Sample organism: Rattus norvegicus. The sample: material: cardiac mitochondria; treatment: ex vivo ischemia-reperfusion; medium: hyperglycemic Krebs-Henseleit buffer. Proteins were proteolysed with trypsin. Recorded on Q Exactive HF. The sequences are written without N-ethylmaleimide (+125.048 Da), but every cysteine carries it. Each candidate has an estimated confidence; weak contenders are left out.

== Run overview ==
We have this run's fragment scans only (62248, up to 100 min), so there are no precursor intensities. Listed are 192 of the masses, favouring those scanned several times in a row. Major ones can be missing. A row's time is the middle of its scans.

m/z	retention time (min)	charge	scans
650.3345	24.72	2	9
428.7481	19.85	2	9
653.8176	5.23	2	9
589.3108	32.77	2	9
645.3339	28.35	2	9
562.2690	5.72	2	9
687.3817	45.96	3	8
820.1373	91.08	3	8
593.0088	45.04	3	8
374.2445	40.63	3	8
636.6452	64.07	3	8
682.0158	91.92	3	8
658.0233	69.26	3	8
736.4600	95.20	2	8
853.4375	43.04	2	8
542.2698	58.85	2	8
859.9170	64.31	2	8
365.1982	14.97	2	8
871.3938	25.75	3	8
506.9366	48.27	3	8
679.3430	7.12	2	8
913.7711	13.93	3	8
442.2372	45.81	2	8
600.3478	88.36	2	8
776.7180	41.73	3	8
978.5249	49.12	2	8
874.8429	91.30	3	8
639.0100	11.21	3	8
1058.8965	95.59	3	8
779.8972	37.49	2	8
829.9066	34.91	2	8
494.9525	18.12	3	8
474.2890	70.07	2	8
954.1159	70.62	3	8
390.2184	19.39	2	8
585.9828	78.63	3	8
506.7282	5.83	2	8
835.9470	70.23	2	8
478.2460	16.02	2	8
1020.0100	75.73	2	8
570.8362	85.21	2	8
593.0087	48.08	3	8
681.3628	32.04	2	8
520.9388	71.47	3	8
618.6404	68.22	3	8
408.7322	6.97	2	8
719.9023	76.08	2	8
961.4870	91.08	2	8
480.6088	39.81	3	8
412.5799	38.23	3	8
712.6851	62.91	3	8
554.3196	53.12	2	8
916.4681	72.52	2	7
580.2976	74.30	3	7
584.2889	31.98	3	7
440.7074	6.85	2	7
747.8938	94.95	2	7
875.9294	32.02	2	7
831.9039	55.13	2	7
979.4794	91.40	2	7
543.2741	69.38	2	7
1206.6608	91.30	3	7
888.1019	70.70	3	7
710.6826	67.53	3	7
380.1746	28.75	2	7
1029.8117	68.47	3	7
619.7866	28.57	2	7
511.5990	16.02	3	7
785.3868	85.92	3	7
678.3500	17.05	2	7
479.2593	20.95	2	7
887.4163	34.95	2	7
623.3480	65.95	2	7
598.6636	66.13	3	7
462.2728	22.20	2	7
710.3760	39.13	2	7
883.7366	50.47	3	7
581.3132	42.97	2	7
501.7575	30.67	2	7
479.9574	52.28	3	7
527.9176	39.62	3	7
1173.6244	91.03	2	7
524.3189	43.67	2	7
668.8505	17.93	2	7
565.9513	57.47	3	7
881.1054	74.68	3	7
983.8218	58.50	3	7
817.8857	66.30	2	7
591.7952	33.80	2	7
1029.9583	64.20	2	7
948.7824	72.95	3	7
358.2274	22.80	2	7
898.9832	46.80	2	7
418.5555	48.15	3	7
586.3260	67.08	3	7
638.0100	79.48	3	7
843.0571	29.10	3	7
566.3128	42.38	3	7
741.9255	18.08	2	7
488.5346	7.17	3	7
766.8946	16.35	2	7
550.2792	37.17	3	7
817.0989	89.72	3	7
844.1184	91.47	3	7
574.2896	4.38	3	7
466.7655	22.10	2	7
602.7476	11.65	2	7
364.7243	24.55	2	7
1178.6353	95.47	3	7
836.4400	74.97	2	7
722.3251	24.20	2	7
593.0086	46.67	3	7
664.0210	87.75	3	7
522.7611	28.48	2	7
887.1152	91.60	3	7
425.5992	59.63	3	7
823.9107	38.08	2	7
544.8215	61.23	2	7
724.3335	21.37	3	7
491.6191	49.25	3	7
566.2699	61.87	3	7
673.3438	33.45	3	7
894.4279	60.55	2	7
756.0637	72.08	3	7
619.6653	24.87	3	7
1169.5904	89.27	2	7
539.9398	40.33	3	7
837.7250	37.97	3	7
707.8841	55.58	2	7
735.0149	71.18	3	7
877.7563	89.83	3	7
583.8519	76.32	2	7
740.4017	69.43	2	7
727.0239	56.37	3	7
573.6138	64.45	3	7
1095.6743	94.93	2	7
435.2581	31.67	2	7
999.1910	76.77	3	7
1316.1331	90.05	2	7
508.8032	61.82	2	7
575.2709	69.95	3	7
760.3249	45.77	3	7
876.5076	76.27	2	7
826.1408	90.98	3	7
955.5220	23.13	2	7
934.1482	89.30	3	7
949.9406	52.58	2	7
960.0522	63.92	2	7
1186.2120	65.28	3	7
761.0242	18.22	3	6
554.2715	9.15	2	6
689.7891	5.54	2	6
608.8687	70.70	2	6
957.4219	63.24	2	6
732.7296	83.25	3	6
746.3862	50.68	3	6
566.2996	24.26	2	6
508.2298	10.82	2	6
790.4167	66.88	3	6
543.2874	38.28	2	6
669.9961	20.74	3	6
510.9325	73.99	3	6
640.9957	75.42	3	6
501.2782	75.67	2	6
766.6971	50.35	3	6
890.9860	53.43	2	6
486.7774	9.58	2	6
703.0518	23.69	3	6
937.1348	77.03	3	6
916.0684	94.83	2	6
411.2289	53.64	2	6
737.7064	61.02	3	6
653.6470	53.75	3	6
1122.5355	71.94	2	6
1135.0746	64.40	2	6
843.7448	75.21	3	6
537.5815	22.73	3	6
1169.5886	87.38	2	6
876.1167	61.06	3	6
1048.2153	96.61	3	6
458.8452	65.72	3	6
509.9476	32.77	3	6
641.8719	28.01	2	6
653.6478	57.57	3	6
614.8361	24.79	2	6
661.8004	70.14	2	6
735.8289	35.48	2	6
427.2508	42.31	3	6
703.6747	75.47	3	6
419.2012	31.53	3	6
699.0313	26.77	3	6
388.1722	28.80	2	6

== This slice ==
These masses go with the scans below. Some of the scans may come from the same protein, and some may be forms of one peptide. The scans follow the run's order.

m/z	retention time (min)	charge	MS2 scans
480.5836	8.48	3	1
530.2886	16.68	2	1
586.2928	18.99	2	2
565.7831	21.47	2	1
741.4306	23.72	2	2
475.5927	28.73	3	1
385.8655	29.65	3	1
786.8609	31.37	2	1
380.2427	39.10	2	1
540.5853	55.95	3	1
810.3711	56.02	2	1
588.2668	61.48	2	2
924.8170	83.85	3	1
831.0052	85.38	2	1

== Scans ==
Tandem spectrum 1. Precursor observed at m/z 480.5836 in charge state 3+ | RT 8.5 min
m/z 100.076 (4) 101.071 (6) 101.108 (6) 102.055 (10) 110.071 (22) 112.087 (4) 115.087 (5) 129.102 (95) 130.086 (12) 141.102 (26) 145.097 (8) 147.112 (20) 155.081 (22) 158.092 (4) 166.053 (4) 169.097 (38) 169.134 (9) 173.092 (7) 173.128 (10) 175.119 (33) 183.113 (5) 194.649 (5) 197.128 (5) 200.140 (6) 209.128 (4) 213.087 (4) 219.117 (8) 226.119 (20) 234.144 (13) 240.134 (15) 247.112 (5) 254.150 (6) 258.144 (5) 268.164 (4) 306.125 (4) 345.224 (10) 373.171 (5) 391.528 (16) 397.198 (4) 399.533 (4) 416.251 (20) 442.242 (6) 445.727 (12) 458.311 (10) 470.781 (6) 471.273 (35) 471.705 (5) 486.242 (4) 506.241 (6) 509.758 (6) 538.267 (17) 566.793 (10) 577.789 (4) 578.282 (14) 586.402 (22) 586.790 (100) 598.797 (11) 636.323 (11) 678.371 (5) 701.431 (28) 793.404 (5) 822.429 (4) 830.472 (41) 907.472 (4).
Ion assignments: immonium Q 101.071 | immonium E 102.055 | immonium R-NH3 112.087 | a2 141.102 | y1-NH3 158.092 | b2 169.097 | y1 175.119 | internal PGA 226.119 | internal VPG 254.150 | b3 268.164 | y11+++ 391.528 | y9++ 509.758 | y10++ 538.267 | y11-H2O++ 577.789 | y11-NH3++ 578.282 | y11++ 586.790 | y12++ 636.323
Candidate: APVPGAQNSSEARR [0.90]
From: Stomatin-like protein 2, mitochondrial (Stoml2, Q4FZT0)
Apparently also in the isolation window: KEDKLGIR, 2+, precursor 479.79. Ions: b2 258.144 | y3 345.224 | b3 373.171 | y4 458.311 | y5 586.402 | y6 701.431 | y7 830.472

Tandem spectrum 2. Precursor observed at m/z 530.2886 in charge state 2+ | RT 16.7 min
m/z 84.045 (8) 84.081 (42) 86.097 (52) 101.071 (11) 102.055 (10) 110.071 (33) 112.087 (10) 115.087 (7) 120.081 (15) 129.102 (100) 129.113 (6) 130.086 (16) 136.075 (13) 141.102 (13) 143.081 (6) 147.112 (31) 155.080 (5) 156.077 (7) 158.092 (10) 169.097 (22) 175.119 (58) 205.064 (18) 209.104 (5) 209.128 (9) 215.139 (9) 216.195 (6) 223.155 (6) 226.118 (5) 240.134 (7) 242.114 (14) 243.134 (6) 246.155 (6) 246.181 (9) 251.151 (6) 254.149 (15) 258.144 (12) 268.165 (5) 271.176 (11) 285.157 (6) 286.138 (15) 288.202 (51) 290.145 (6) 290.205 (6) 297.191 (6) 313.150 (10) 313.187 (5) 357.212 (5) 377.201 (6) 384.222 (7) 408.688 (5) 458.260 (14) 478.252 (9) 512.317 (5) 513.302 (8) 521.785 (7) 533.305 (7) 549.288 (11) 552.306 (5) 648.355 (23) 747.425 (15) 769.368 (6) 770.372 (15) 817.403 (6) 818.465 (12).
Ion assignments: immonium E-H2O 84.045 | immonium K-NH3 84.081 | immonium E 102.055 | y1-H2O 129.102 | y1-NH3 130.086 | y1 147.112 | b3 242.114 | y2-H2O 258.144 | a4 285.157 | b4 313.150 | y3 377.201 | y9++ 458.260 | y4 478.252 | y5 549.288 | y6 648.355 | y7 747.425 | y8 818.465
Candidate: SGPAVVATTEK [0.99]
From: Ferrochelatase (Fech, A0A8I6GEM4)

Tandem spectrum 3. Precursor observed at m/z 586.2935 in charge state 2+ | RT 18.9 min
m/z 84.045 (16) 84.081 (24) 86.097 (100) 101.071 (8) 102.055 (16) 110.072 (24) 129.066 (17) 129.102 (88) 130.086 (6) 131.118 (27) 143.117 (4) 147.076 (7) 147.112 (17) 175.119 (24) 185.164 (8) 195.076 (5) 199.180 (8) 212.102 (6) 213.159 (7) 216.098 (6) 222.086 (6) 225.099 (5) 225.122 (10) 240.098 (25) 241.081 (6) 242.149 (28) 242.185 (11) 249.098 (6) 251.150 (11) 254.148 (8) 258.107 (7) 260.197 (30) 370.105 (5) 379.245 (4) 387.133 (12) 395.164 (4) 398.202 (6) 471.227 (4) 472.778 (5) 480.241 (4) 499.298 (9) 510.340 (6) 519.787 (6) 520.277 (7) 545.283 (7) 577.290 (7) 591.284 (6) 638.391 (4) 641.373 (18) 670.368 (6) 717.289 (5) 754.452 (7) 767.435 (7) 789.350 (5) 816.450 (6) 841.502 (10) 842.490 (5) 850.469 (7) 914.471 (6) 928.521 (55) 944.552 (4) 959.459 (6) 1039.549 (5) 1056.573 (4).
Ion assignments: immonium E-H2O 84.045 | immonium K-NH3 84.081 | immonium L/I 86.097 | immonium Q 101.071 | a1 102.055 | immonium H 110.072 | b2-H2O 240.098 | b2-NH3 241.081 | y2-H2O 242.185 | b2 258.107 | y2 260.197 | internal HLK 379.245 | b3-H2O 387.133 | internal EQH 395.164 | y4 510.340 | precursor-H2O++ 577.290 | y5 638.391 | y6 767.435 | y7-CH4SO 850.469 | y7 914.471
Candidate: EQM[+15.9949]EQHLKL [0.99]
From: Medium-chain acyl-CoA ligase ACSF2, mitochondrial (Acsf2, Q499N5)

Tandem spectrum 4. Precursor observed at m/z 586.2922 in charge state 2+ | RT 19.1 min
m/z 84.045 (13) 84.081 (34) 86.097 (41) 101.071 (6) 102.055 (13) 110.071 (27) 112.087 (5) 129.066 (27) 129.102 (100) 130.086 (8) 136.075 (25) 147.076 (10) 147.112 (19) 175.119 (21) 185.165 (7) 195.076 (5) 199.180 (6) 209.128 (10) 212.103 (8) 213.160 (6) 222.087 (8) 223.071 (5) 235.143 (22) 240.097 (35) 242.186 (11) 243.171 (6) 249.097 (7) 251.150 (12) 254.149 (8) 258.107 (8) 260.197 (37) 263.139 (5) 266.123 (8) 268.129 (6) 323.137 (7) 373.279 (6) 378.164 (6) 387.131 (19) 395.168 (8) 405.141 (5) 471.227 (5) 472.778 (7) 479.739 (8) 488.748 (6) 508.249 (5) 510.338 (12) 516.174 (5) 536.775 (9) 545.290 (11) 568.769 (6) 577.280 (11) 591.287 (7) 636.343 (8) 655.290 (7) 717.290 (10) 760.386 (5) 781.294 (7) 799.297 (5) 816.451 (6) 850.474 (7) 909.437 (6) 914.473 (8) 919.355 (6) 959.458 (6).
Same precursor as scan 3 and at about the same time. The peaks in common include that scan's b2, y2, y4 and y7.
Ion assignments: immonium E-H2O 84.045 | immonium K-NH3 84.081 | immonium L/I 86.097 | immonium Q 101.071 | a1 102.055 | immonium H 110.071 | b2-H2O 240.097 | y2-H2O 242.186 | y2-NH3 243.171 | b2 258.107 | y2 260.197 | y3 373.279 | b3-H2O 387.131 | internal EQH 395.168 | b3 405.141 | internal EQHL 508.249 | y4 510.338 | b4-H2O 516.174 | precursor-H2O++ 577.280 | b6-H2O 781.294 | b6 799.297 | y7-CH4SO 850.474 | y7 914.473
Candidate: EQM[+15.9949]EQHLKL [0.99]
From: Medium-chain acyl-CoA ligase ACSF2, mitochondrial (Acsf2, Q499N5)

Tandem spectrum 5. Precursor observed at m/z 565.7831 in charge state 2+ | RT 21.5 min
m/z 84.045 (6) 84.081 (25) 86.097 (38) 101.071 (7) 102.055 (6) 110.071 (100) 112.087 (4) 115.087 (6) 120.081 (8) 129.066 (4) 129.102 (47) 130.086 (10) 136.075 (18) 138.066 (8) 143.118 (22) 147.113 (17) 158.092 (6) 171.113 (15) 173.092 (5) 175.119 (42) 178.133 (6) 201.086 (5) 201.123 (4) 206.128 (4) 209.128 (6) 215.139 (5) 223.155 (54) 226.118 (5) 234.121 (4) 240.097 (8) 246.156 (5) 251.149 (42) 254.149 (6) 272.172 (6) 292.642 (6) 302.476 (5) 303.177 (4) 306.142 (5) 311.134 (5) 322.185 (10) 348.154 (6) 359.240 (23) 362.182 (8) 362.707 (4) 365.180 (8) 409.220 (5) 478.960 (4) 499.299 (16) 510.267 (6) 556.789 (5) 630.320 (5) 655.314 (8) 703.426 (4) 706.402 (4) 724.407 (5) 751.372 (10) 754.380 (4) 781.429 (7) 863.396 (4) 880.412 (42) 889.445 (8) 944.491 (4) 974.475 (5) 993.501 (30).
Ion assignments: immonium E-H2O 84.045 | immonium L/I 86.097 | immonium E 102.055 | immonium H 110.071 | immonium R-NH3 112.087 | immonium Y 136.075 | y1-NH3 158.092 | y1 175.119 | a2 223.155 | b2 251.149 | y3 359.240 | b3-H2O 362.182 | y6 751.372 | y7-NH3 863.396 | y7 880.412 | y8 993.501
Candidate: HLENYDAIR [0.99]
From: Ubiquitin carboxyl-terminal hydrolase isozyme L3 (Uchl3, Q91Y78)

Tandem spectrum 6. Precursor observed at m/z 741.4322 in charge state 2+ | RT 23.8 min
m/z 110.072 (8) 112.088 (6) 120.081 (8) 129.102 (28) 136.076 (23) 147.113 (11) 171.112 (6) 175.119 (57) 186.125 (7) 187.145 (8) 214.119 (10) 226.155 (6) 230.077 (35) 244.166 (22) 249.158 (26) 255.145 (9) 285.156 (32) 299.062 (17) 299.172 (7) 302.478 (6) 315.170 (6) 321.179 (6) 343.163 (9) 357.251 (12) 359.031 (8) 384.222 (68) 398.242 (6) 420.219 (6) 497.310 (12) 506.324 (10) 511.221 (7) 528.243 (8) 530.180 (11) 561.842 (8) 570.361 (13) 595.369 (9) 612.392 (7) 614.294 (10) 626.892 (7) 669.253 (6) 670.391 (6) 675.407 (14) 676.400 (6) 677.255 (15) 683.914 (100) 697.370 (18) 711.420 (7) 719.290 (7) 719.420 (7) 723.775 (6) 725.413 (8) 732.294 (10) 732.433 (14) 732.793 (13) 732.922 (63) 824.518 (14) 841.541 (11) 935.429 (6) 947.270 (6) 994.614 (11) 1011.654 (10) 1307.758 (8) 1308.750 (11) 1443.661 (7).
Ion assignments: immonium R-NH3 112.088 | internal GI 171.112 | y1 175.119 | internal KP 226.155 | b2 230.077 | internal IQG 299.172 | a3 315.170 | b3 343.163 | internal TKPA 398.242 | y9-H2O++ 497.310 | y9++ 506.324 | b5-NH3 511.221 | b5 528.243 | y10-NH3++ 561.842 | y10++ 570.361 | y5-NH3 595.369 | y5 612.392 | y11++ 626.892 | y12-NH3++ 675.407 | y12++ 683.914 | precursor-H2O++ 732.433 | precursor-NH3++ 732.922 | y7-NH3 824.518 | y7 841.541 | y9-NH3 994.614 | y9 1011.654 | b12 1307.758
Candidate: DNIQGITKPAIRR [0.95]
From: Histone H4 (H4c2, P62804)

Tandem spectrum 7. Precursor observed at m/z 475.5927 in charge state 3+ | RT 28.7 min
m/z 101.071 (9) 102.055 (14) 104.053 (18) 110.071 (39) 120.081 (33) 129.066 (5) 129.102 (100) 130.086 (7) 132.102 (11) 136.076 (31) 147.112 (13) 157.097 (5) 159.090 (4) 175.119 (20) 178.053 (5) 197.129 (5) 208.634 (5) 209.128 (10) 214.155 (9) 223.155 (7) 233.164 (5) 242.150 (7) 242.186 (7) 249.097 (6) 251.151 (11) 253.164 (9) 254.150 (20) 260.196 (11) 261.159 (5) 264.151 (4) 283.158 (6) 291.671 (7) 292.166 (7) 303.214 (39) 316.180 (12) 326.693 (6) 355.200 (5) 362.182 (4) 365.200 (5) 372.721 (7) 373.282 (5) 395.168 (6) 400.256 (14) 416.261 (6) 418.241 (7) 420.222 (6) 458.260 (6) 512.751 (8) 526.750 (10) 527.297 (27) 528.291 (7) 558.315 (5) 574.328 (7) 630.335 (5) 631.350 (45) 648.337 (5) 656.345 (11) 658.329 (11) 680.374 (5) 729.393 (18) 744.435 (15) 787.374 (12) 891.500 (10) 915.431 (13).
Against scan 4, the neutral mass is about 253.19 Da heavier. Recurring here: that scan's y2 and y3. Moved by the same mass: scan 4's b3 to 658.329 (b5 here).
Ion assignments: immonium Q 101.071 | immonium E 102.055 | immonium M 104.053 | immonium H 110.071 | y1 132.102 | y2-H2O 242.186 | b2-NH3 253.164 | y2 260.196 | b4++ 264.151 | y3 373.282 | internal EQH 395.168 | b8++ 526.750 | b4 527.297 | a5 630.335 | y10++ 656.345 | b5 658.329 | b6 787.374 | b7 915.431
Candidate: LREQMEQHLKL [0.99]
From: Medium-chain acyl-CoA ligase ACSF2, mitochondrial (Acsf2, Q499N5)

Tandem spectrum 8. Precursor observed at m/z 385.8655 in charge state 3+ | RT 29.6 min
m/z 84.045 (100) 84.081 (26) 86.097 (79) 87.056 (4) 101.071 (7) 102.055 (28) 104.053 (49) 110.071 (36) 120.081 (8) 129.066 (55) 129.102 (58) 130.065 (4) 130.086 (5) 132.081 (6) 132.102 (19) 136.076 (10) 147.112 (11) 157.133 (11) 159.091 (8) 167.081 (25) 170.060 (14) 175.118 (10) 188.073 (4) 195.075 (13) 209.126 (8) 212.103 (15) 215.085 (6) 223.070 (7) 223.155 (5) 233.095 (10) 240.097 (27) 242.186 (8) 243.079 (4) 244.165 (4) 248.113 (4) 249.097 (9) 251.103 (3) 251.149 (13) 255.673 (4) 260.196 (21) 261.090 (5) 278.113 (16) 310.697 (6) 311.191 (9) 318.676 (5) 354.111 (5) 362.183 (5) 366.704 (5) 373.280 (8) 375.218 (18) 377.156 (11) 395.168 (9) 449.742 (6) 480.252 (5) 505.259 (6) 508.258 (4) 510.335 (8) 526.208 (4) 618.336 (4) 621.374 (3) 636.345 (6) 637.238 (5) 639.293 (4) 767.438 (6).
Relative to scan 4, the neutral mass is about 16.00 Da lighter. The peaks in common include scan 4's y2, y3 and y4.
Ion assignments: immonium E-H2O 84.045 | immonium K-NH3 84.081 | immonium L/I 86.097 | immonium Q 101.071 | a1 102.055 | immonium M 104.053 | immonium H 110.071 | y1 132.102 | b2-H2O 240.097 | y2-H2O 242.186 | y4++ 255.673 | y2 260.196 | y5-NH3++ 311.191 | y3 373.280 | y6-H2O++ 375.218 | internal EQH-H2O 377.156 | internal EQH 395.168 | y7++ 449.742 | y8-NH3++ 505.259 | y4 510.335 | internal MEQH 526.208 | y5-NH3 621.374 | y6 767.438
Candidate: EQMEQHLKL [0.99]
From: Medium-chain acyl-CoA ligase ACSF2, mitochondrial (Acsf2, Q499N5)

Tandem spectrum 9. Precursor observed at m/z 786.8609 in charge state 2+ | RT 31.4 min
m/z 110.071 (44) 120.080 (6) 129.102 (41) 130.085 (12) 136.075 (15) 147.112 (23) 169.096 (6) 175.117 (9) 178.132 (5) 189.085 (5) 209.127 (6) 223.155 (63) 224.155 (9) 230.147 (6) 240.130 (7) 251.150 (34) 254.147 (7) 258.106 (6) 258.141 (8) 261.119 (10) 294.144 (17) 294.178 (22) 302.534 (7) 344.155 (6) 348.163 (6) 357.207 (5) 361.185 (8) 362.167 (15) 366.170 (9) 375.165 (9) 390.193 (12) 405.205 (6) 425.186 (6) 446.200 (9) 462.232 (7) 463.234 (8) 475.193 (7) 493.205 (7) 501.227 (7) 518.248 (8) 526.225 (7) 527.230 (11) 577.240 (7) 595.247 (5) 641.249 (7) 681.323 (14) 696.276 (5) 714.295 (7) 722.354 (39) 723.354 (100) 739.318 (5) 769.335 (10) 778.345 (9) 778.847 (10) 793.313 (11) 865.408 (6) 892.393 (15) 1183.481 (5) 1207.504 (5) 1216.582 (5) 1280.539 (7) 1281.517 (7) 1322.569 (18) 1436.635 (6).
Ion assignments: immonium H 110.071 | y1-H2O 129.102 | y1-NH3 130.085 | immonium Y 136.075 | y1 147.112 | a2 223.155 | a2 13C 224.155 | b2 251.150 | y2-H2O 258.141 | b3-H2O 348.163 | b3 366.170 | y3 390.193 | internal AQVY 462.232 | y4-NH3 501.227 | y4 518.248 | y5 681.323 | precursor-NH3++ 778.345 | precursor-NH3++ 13C 778.847 | b6 793.313 | b7 892.393 | b10-NH3 1280.539 | y10 1322.569
Candidate: HIDCAQVYQNEK [0.99]
From: Aldo-keto reductase family 1 member B1 (Akr1b1, P07943)

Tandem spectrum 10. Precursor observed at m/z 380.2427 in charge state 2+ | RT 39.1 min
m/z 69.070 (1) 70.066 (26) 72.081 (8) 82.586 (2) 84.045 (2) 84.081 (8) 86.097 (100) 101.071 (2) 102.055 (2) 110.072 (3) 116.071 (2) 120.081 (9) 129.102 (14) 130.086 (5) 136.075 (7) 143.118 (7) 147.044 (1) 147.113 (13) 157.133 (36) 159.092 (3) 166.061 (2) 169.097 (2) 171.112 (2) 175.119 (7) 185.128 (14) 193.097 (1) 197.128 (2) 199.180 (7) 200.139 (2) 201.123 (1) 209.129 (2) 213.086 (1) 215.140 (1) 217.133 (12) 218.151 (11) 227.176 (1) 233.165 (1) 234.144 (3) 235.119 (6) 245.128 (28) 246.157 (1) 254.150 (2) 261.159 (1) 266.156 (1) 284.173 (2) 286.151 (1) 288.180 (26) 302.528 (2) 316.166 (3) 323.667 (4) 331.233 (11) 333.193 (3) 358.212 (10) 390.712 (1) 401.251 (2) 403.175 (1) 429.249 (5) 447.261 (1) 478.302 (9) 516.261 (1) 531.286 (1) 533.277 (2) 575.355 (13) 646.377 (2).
Ion assignments: immonium P 70.066 | immonium K-NH3 84.081 | immonium L/I 86.097 | immonium F 120.081 | y1-H2O 129.102 | y1-NH3 130.086 | y1 147.113 | a2 157.133 | internal AP 169.097 | b2 185.128 | y2-H2O 200.139 | y2-NH3 201.123 | internal PF-CO 217.133 | y2 218.151 | internal FI-CO 233.165 | internal PF 245.128 | internal FI 261.159 | y5++ 288.180 | internal APF 316.166 | y3 331.233 | internal PFI 358.212 | a4 401.251 | b4 429.249 | y4 478.302 | y5 575.355
Candidate: LAPFIAK [0.50]; IAPFLAK [0.50]
From: Ferrochelatase (Fech, A0A8I6GEM4)

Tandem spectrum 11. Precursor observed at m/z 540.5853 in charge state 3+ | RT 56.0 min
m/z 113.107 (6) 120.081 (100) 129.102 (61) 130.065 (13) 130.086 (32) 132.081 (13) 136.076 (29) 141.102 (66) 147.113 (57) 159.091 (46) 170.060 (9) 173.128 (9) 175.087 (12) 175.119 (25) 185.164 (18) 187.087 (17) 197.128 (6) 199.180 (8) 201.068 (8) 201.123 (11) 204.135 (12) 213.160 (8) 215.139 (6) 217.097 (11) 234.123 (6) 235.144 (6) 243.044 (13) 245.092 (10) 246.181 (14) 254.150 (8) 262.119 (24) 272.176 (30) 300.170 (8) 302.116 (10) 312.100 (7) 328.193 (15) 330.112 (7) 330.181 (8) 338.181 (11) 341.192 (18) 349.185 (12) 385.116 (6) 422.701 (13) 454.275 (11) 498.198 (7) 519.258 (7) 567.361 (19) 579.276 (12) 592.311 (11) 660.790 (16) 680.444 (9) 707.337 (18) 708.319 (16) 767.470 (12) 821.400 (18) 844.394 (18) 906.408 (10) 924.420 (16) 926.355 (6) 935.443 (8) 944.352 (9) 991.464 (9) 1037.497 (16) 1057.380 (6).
Ion assignments: immonium F 120.081 | y1-H2O 129.102 | y1-NH3 130.086 | y1 147.113 | immonium W 159.091 | y2 246.181 | a2 272.176 | b2 300.170 | y7++ 422.701 | y5 592.311 | y10++ 660.790 | y6 707.337 | y7 844.394 | y8 991.464
Candidate: LWCTFHDQSMVK [0.98]
From: Aldo-keto reductase family 1 member B1 (Akr1b1, P07943)

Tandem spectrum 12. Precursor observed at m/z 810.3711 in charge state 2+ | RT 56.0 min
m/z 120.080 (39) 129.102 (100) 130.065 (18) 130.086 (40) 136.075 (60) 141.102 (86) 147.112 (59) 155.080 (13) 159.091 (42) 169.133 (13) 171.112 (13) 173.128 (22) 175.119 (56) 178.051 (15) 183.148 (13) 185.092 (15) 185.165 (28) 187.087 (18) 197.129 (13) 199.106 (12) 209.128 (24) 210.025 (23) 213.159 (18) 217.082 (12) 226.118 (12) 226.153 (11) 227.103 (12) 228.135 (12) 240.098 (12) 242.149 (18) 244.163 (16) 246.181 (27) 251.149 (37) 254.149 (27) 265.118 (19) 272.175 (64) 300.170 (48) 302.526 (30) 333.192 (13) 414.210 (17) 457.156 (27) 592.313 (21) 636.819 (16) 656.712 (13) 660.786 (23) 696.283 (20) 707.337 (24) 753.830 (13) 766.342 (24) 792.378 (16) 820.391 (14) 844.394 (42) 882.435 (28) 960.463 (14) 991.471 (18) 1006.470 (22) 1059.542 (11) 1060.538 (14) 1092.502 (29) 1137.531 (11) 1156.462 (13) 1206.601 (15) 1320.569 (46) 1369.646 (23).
Same neutral mass as scan 11, at another charge and at about the same time. Shared peaks include that scan's b2, y1, y2, y5, y6, y7, y8 and y10++.
Ion assignments: immonium F 120.080 | y1-H2O 129.102 | y1-NH3 130.086 | y1 147.112 | immonium W 159.091 | y2 246.181 | a2 272.175 | b2 300.170 | y5 592.313 | y10++ 660.786 | y6 707.337 | y11++ 753.830 | y7 844.394 | y8 991.471 | y9 1092.502 | y10 1320.569
Candidate: LWCTFHDQSMVK [0.99]
From: Aldo-keto reductase family 1 member B1 (Akr1b1, P07943)

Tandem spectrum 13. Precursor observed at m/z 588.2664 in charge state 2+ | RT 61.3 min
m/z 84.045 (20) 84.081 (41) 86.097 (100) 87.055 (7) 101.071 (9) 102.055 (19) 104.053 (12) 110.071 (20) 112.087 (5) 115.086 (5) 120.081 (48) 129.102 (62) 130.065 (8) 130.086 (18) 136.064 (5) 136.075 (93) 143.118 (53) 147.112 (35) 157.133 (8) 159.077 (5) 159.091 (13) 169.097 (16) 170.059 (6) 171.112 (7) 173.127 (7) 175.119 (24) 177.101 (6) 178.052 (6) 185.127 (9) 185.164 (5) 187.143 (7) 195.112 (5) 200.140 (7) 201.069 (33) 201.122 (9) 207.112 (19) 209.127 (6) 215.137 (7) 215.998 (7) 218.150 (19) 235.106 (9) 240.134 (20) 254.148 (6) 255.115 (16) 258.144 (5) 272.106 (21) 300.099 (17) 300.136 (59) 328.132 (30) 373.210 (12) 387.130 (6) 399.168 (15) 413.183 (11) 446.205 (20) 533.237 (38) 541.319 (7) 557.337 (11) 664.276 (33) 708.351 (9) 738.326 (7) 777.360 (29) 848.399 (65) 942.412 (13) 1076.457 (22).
Ion assignments: immonium K-NH3 84.081 | immonium L/I 86.097 | immonium M 104.053 | y1-H2O 129.102 | y1-NH3 130.086 | y1 147.112 | y2-H2O 200.140 | y2-NH3 201.122 | y2 218.150 | a2 300.136 | b2 328.132 | internal SCA 387.130 | b3 399.168 | internal CAL 413.183 | y3 446.205 | y4 533.237 | y5 664.276 | y6 777.360 | y7 848.399 | y8 1076.457
Candidate: VCALMSCAK [0.99]
From: Aldo-keto reductase family 1 member B1 (Akr1b1, P07943)

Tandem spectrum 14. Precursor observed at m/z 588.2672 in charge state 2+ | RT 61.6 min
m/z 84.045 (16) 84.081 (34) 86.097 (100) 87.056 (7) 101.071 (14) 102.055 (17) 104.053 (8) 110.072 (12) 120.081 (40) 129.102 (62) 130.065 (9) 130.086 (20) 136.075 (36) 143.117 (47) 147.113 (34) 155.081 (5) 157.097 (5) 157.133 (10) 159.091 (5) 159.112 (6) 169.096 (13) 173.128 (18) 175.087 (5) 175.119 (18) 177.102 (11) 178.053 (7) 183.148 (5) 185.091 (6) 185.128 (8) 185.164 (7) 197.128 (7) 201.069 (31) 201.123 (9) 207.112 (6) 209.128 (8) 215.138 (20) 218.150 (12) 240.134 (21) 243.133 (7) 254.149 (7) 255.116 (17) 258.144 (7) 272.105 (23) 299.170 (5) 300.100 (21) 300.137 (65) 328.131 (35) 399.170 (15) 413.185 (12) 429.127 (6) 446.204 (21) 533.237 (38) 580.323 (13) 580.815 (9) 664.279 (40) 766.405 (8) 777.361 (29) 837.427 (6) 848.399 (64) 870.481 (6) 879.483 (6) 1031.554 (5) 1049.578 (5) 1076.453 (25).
The same precursor as scan 13 and at about the same time. Shared peaks include scan 13's y1, y2, y3, y4, y5, y6, y7 and y8.
Ion assignments: immonium K-NH3 84.081 | immonium L/I 86.097 | immonium M 104.053 | y1-H2O 129.102 | y1-NH3 130.086 | y1 147.113 | internal AL-CO 157.133 | internal AL 185.128 | y2-NH3 201.123 | y2 218.150 | internal CA-CO 272.105 | internal CA 300.100 | a2 300.137 | b2 328.131 | b3 399.170 | internal CAL 413.185 | y3 446.204 | y4 533.237 | y5 664.279 | y6 777.361 | y7 848.399 | y8 1076.453
Candidate: VCALMSCAK [0.99]
From: Aldo-keto reductase family 1 member B1 (Akr1b1, P07943)

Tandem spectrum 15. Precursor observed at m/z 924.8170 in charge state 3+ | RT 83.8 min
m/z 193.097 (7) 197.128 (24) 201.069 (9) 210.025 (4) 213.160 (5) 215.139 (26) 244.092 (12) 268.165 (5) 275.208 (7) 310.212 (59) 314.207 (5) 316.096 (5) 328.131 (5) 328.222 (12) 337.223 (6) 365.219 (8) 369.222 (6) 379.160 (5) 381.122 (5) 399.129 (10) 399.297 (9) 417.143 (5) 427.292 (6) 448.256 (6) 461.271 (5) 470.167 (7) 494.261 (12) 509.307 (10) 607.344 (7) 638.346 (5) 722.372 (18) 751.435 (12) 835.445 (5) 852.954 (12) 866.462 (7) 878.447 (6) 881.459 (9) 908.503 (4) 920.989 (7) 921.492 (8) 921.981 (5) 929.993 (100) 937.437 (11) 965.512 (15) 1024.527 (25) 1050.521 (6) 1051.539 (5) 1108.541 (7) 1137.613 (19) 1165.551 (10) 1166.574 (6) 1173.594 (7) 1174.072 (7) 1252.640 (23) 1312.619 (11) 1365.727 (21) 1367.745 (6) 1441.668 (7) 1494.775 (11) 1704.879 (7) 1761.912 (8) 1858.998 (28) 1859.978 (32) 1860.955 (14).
Ion assignments: b2-H2O 197.128 | internal LV 213.160 | b2 215.139 | internal GPL 268.165 | y2 275.208 | b3-H2O 310.212 | internal TLV 314.207 | internal CS 316.096 | internal VC 328.131 | b3 328.222 | internal PGPL 365.219 | a4 399.297 | internal CST 417.143 | b4 427.292 | internal PGPLE 494.261 | y4 509.307 | internal PGPLEL 607.344 | y5 638.346 | y6 751.435 | y15++ 852.954 | y7 866.462 | y16++ 881.459 | y17-H2O++ 920.989 | y17-H2O++ 13C 921.492 | y17++ 929.993 | y18++ 965.512 | y9 1024.527 | b10-H2O 1050.521 | y10 1137.613 | y11 1252.640 | y12 1365.727 | y13 1494.775 | y16 1761.912
Candidate: LTLVCSTAPGPLELDLTGDLESFKK [0.99]
From: Rho GDP-dissociation inhibitor 1 (Arhgdia, Q5XI73)

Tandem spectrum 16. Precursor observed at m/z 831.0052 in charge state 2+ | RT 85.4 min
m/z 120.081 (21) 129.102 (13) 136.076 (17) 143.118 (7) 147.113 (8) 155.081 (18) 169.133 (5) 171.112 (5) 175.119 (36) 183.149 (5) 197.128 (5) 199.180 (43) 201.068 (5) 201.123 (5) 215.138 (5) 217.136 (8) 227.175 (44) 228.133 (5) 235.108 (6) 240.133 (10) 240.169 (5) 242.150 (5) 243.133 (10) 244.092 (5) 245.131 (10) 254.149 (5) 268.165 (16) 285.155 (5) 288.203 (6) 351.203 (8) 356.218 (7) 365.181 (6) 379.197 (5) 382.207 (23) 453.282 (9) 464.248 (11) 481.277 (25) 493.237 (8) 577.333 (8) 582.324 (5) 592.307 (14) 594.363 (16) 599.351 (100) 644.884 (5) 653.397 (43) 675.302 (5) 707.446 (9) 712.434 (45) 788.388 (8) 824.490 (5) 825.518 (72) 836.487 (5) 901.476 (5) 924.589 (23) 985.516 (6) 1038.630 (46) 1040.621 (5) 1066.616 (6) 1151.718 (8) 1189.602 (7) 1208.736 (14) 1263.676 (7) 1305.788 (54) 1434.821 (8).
Ion assignments: internal GL-CO 143.118 | internal PG 155.081 | internal PV-CO 169.133 | internal GL 171.112 | y1 175.119 | internal PV 197.128 | a2 199.180 | internal LE-CO 215.138 | b2 227.175 | internal LN 228.133 | internal LE 243.133 | internal PGL 268.165 | internal GLN 285.155 | b3 356.218 | internal PGLN 382.207 | internal PGLNV 481.277 | y5-NH3 582.324 | internal PGLNVL 594.363 | y5 599.351 | y12-NH3++ 644.884 | y12++ 653.397 | y6 712.434 | y7 825.518 | b8 836.487 | y8 924.589 | y9 1038.630 | y10 1151.718 | y11 1208.736 | y12 1305.788 | y13 1434.821
Candidate: ILEPGLNVLIPVLDR [0.99]
From: Stomatin-like protein 2, mitochondrial (Stoml2, Q4FZT0)

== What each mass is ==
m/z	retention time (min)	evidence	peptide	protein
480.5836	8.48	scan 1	APVPGAQNSSEARR	Stoml2
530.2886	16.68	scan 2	SGPAVVATTEK	Fech
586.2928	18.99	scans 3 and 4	EQM[+15.9949]EQHLKL	Acsf2
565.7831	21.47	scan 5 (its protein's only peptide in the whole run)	HLENYDAIR	Uchl3 (rests on one peptide)
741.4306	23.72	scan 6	DNIQGITKPAIRR	H4c2
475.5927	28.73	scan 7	LREQMEQHLKL	Acsf2
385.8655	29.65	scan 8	EQMEQHLKL	Acsf2
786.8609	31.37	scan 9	HIDCAQVYQNEK	Akr1b1
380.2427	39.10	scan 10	LAPFIAK (I or L uncertain)	Fech
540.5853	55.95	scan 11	LWCTFHDQSMVK	Akr1b1
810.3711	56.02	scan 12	LWCTFHDQSMVK	Akr1b1
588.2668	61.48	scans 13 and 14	VCALMSCAK	Akr1b1
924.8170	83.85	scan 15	LTLVCSTAPGPLELDLTGDLESFKK	Arhgdia
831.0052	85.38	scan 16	ILEPGLNVLIPVLDR	Stoml2

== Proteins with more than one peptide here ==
- Scans 1 and 16: 2 peptides of Stomatin-like protein 2, mitochondrial (Stoml2, Q4FZT0). These scans cover residues 58-72 and 322-335 of its 353 residues.
- Scans 2 and 10: 2 peptides of Ferrochelatase (Fech, A0A8I6GEM4). These scans cover residues 69-79 and 137-143 of its 453 residues.
- Scans 3, 4, 7 and 8: 2 peptides of Medium-chain acyl-CoA ligase ACSF2, mitochondrial (Acsf2, Q499N5). These scans cover residues 605-615 of its 615 residues.
- Scans 9, 11, 12, 13 and 14: 3 peptides of Aldo-keto reductase family 1 member B1 (Akr1b1, P07943). These scans cover residues 42-53, 79-90 and 298-306 of its 316 residues.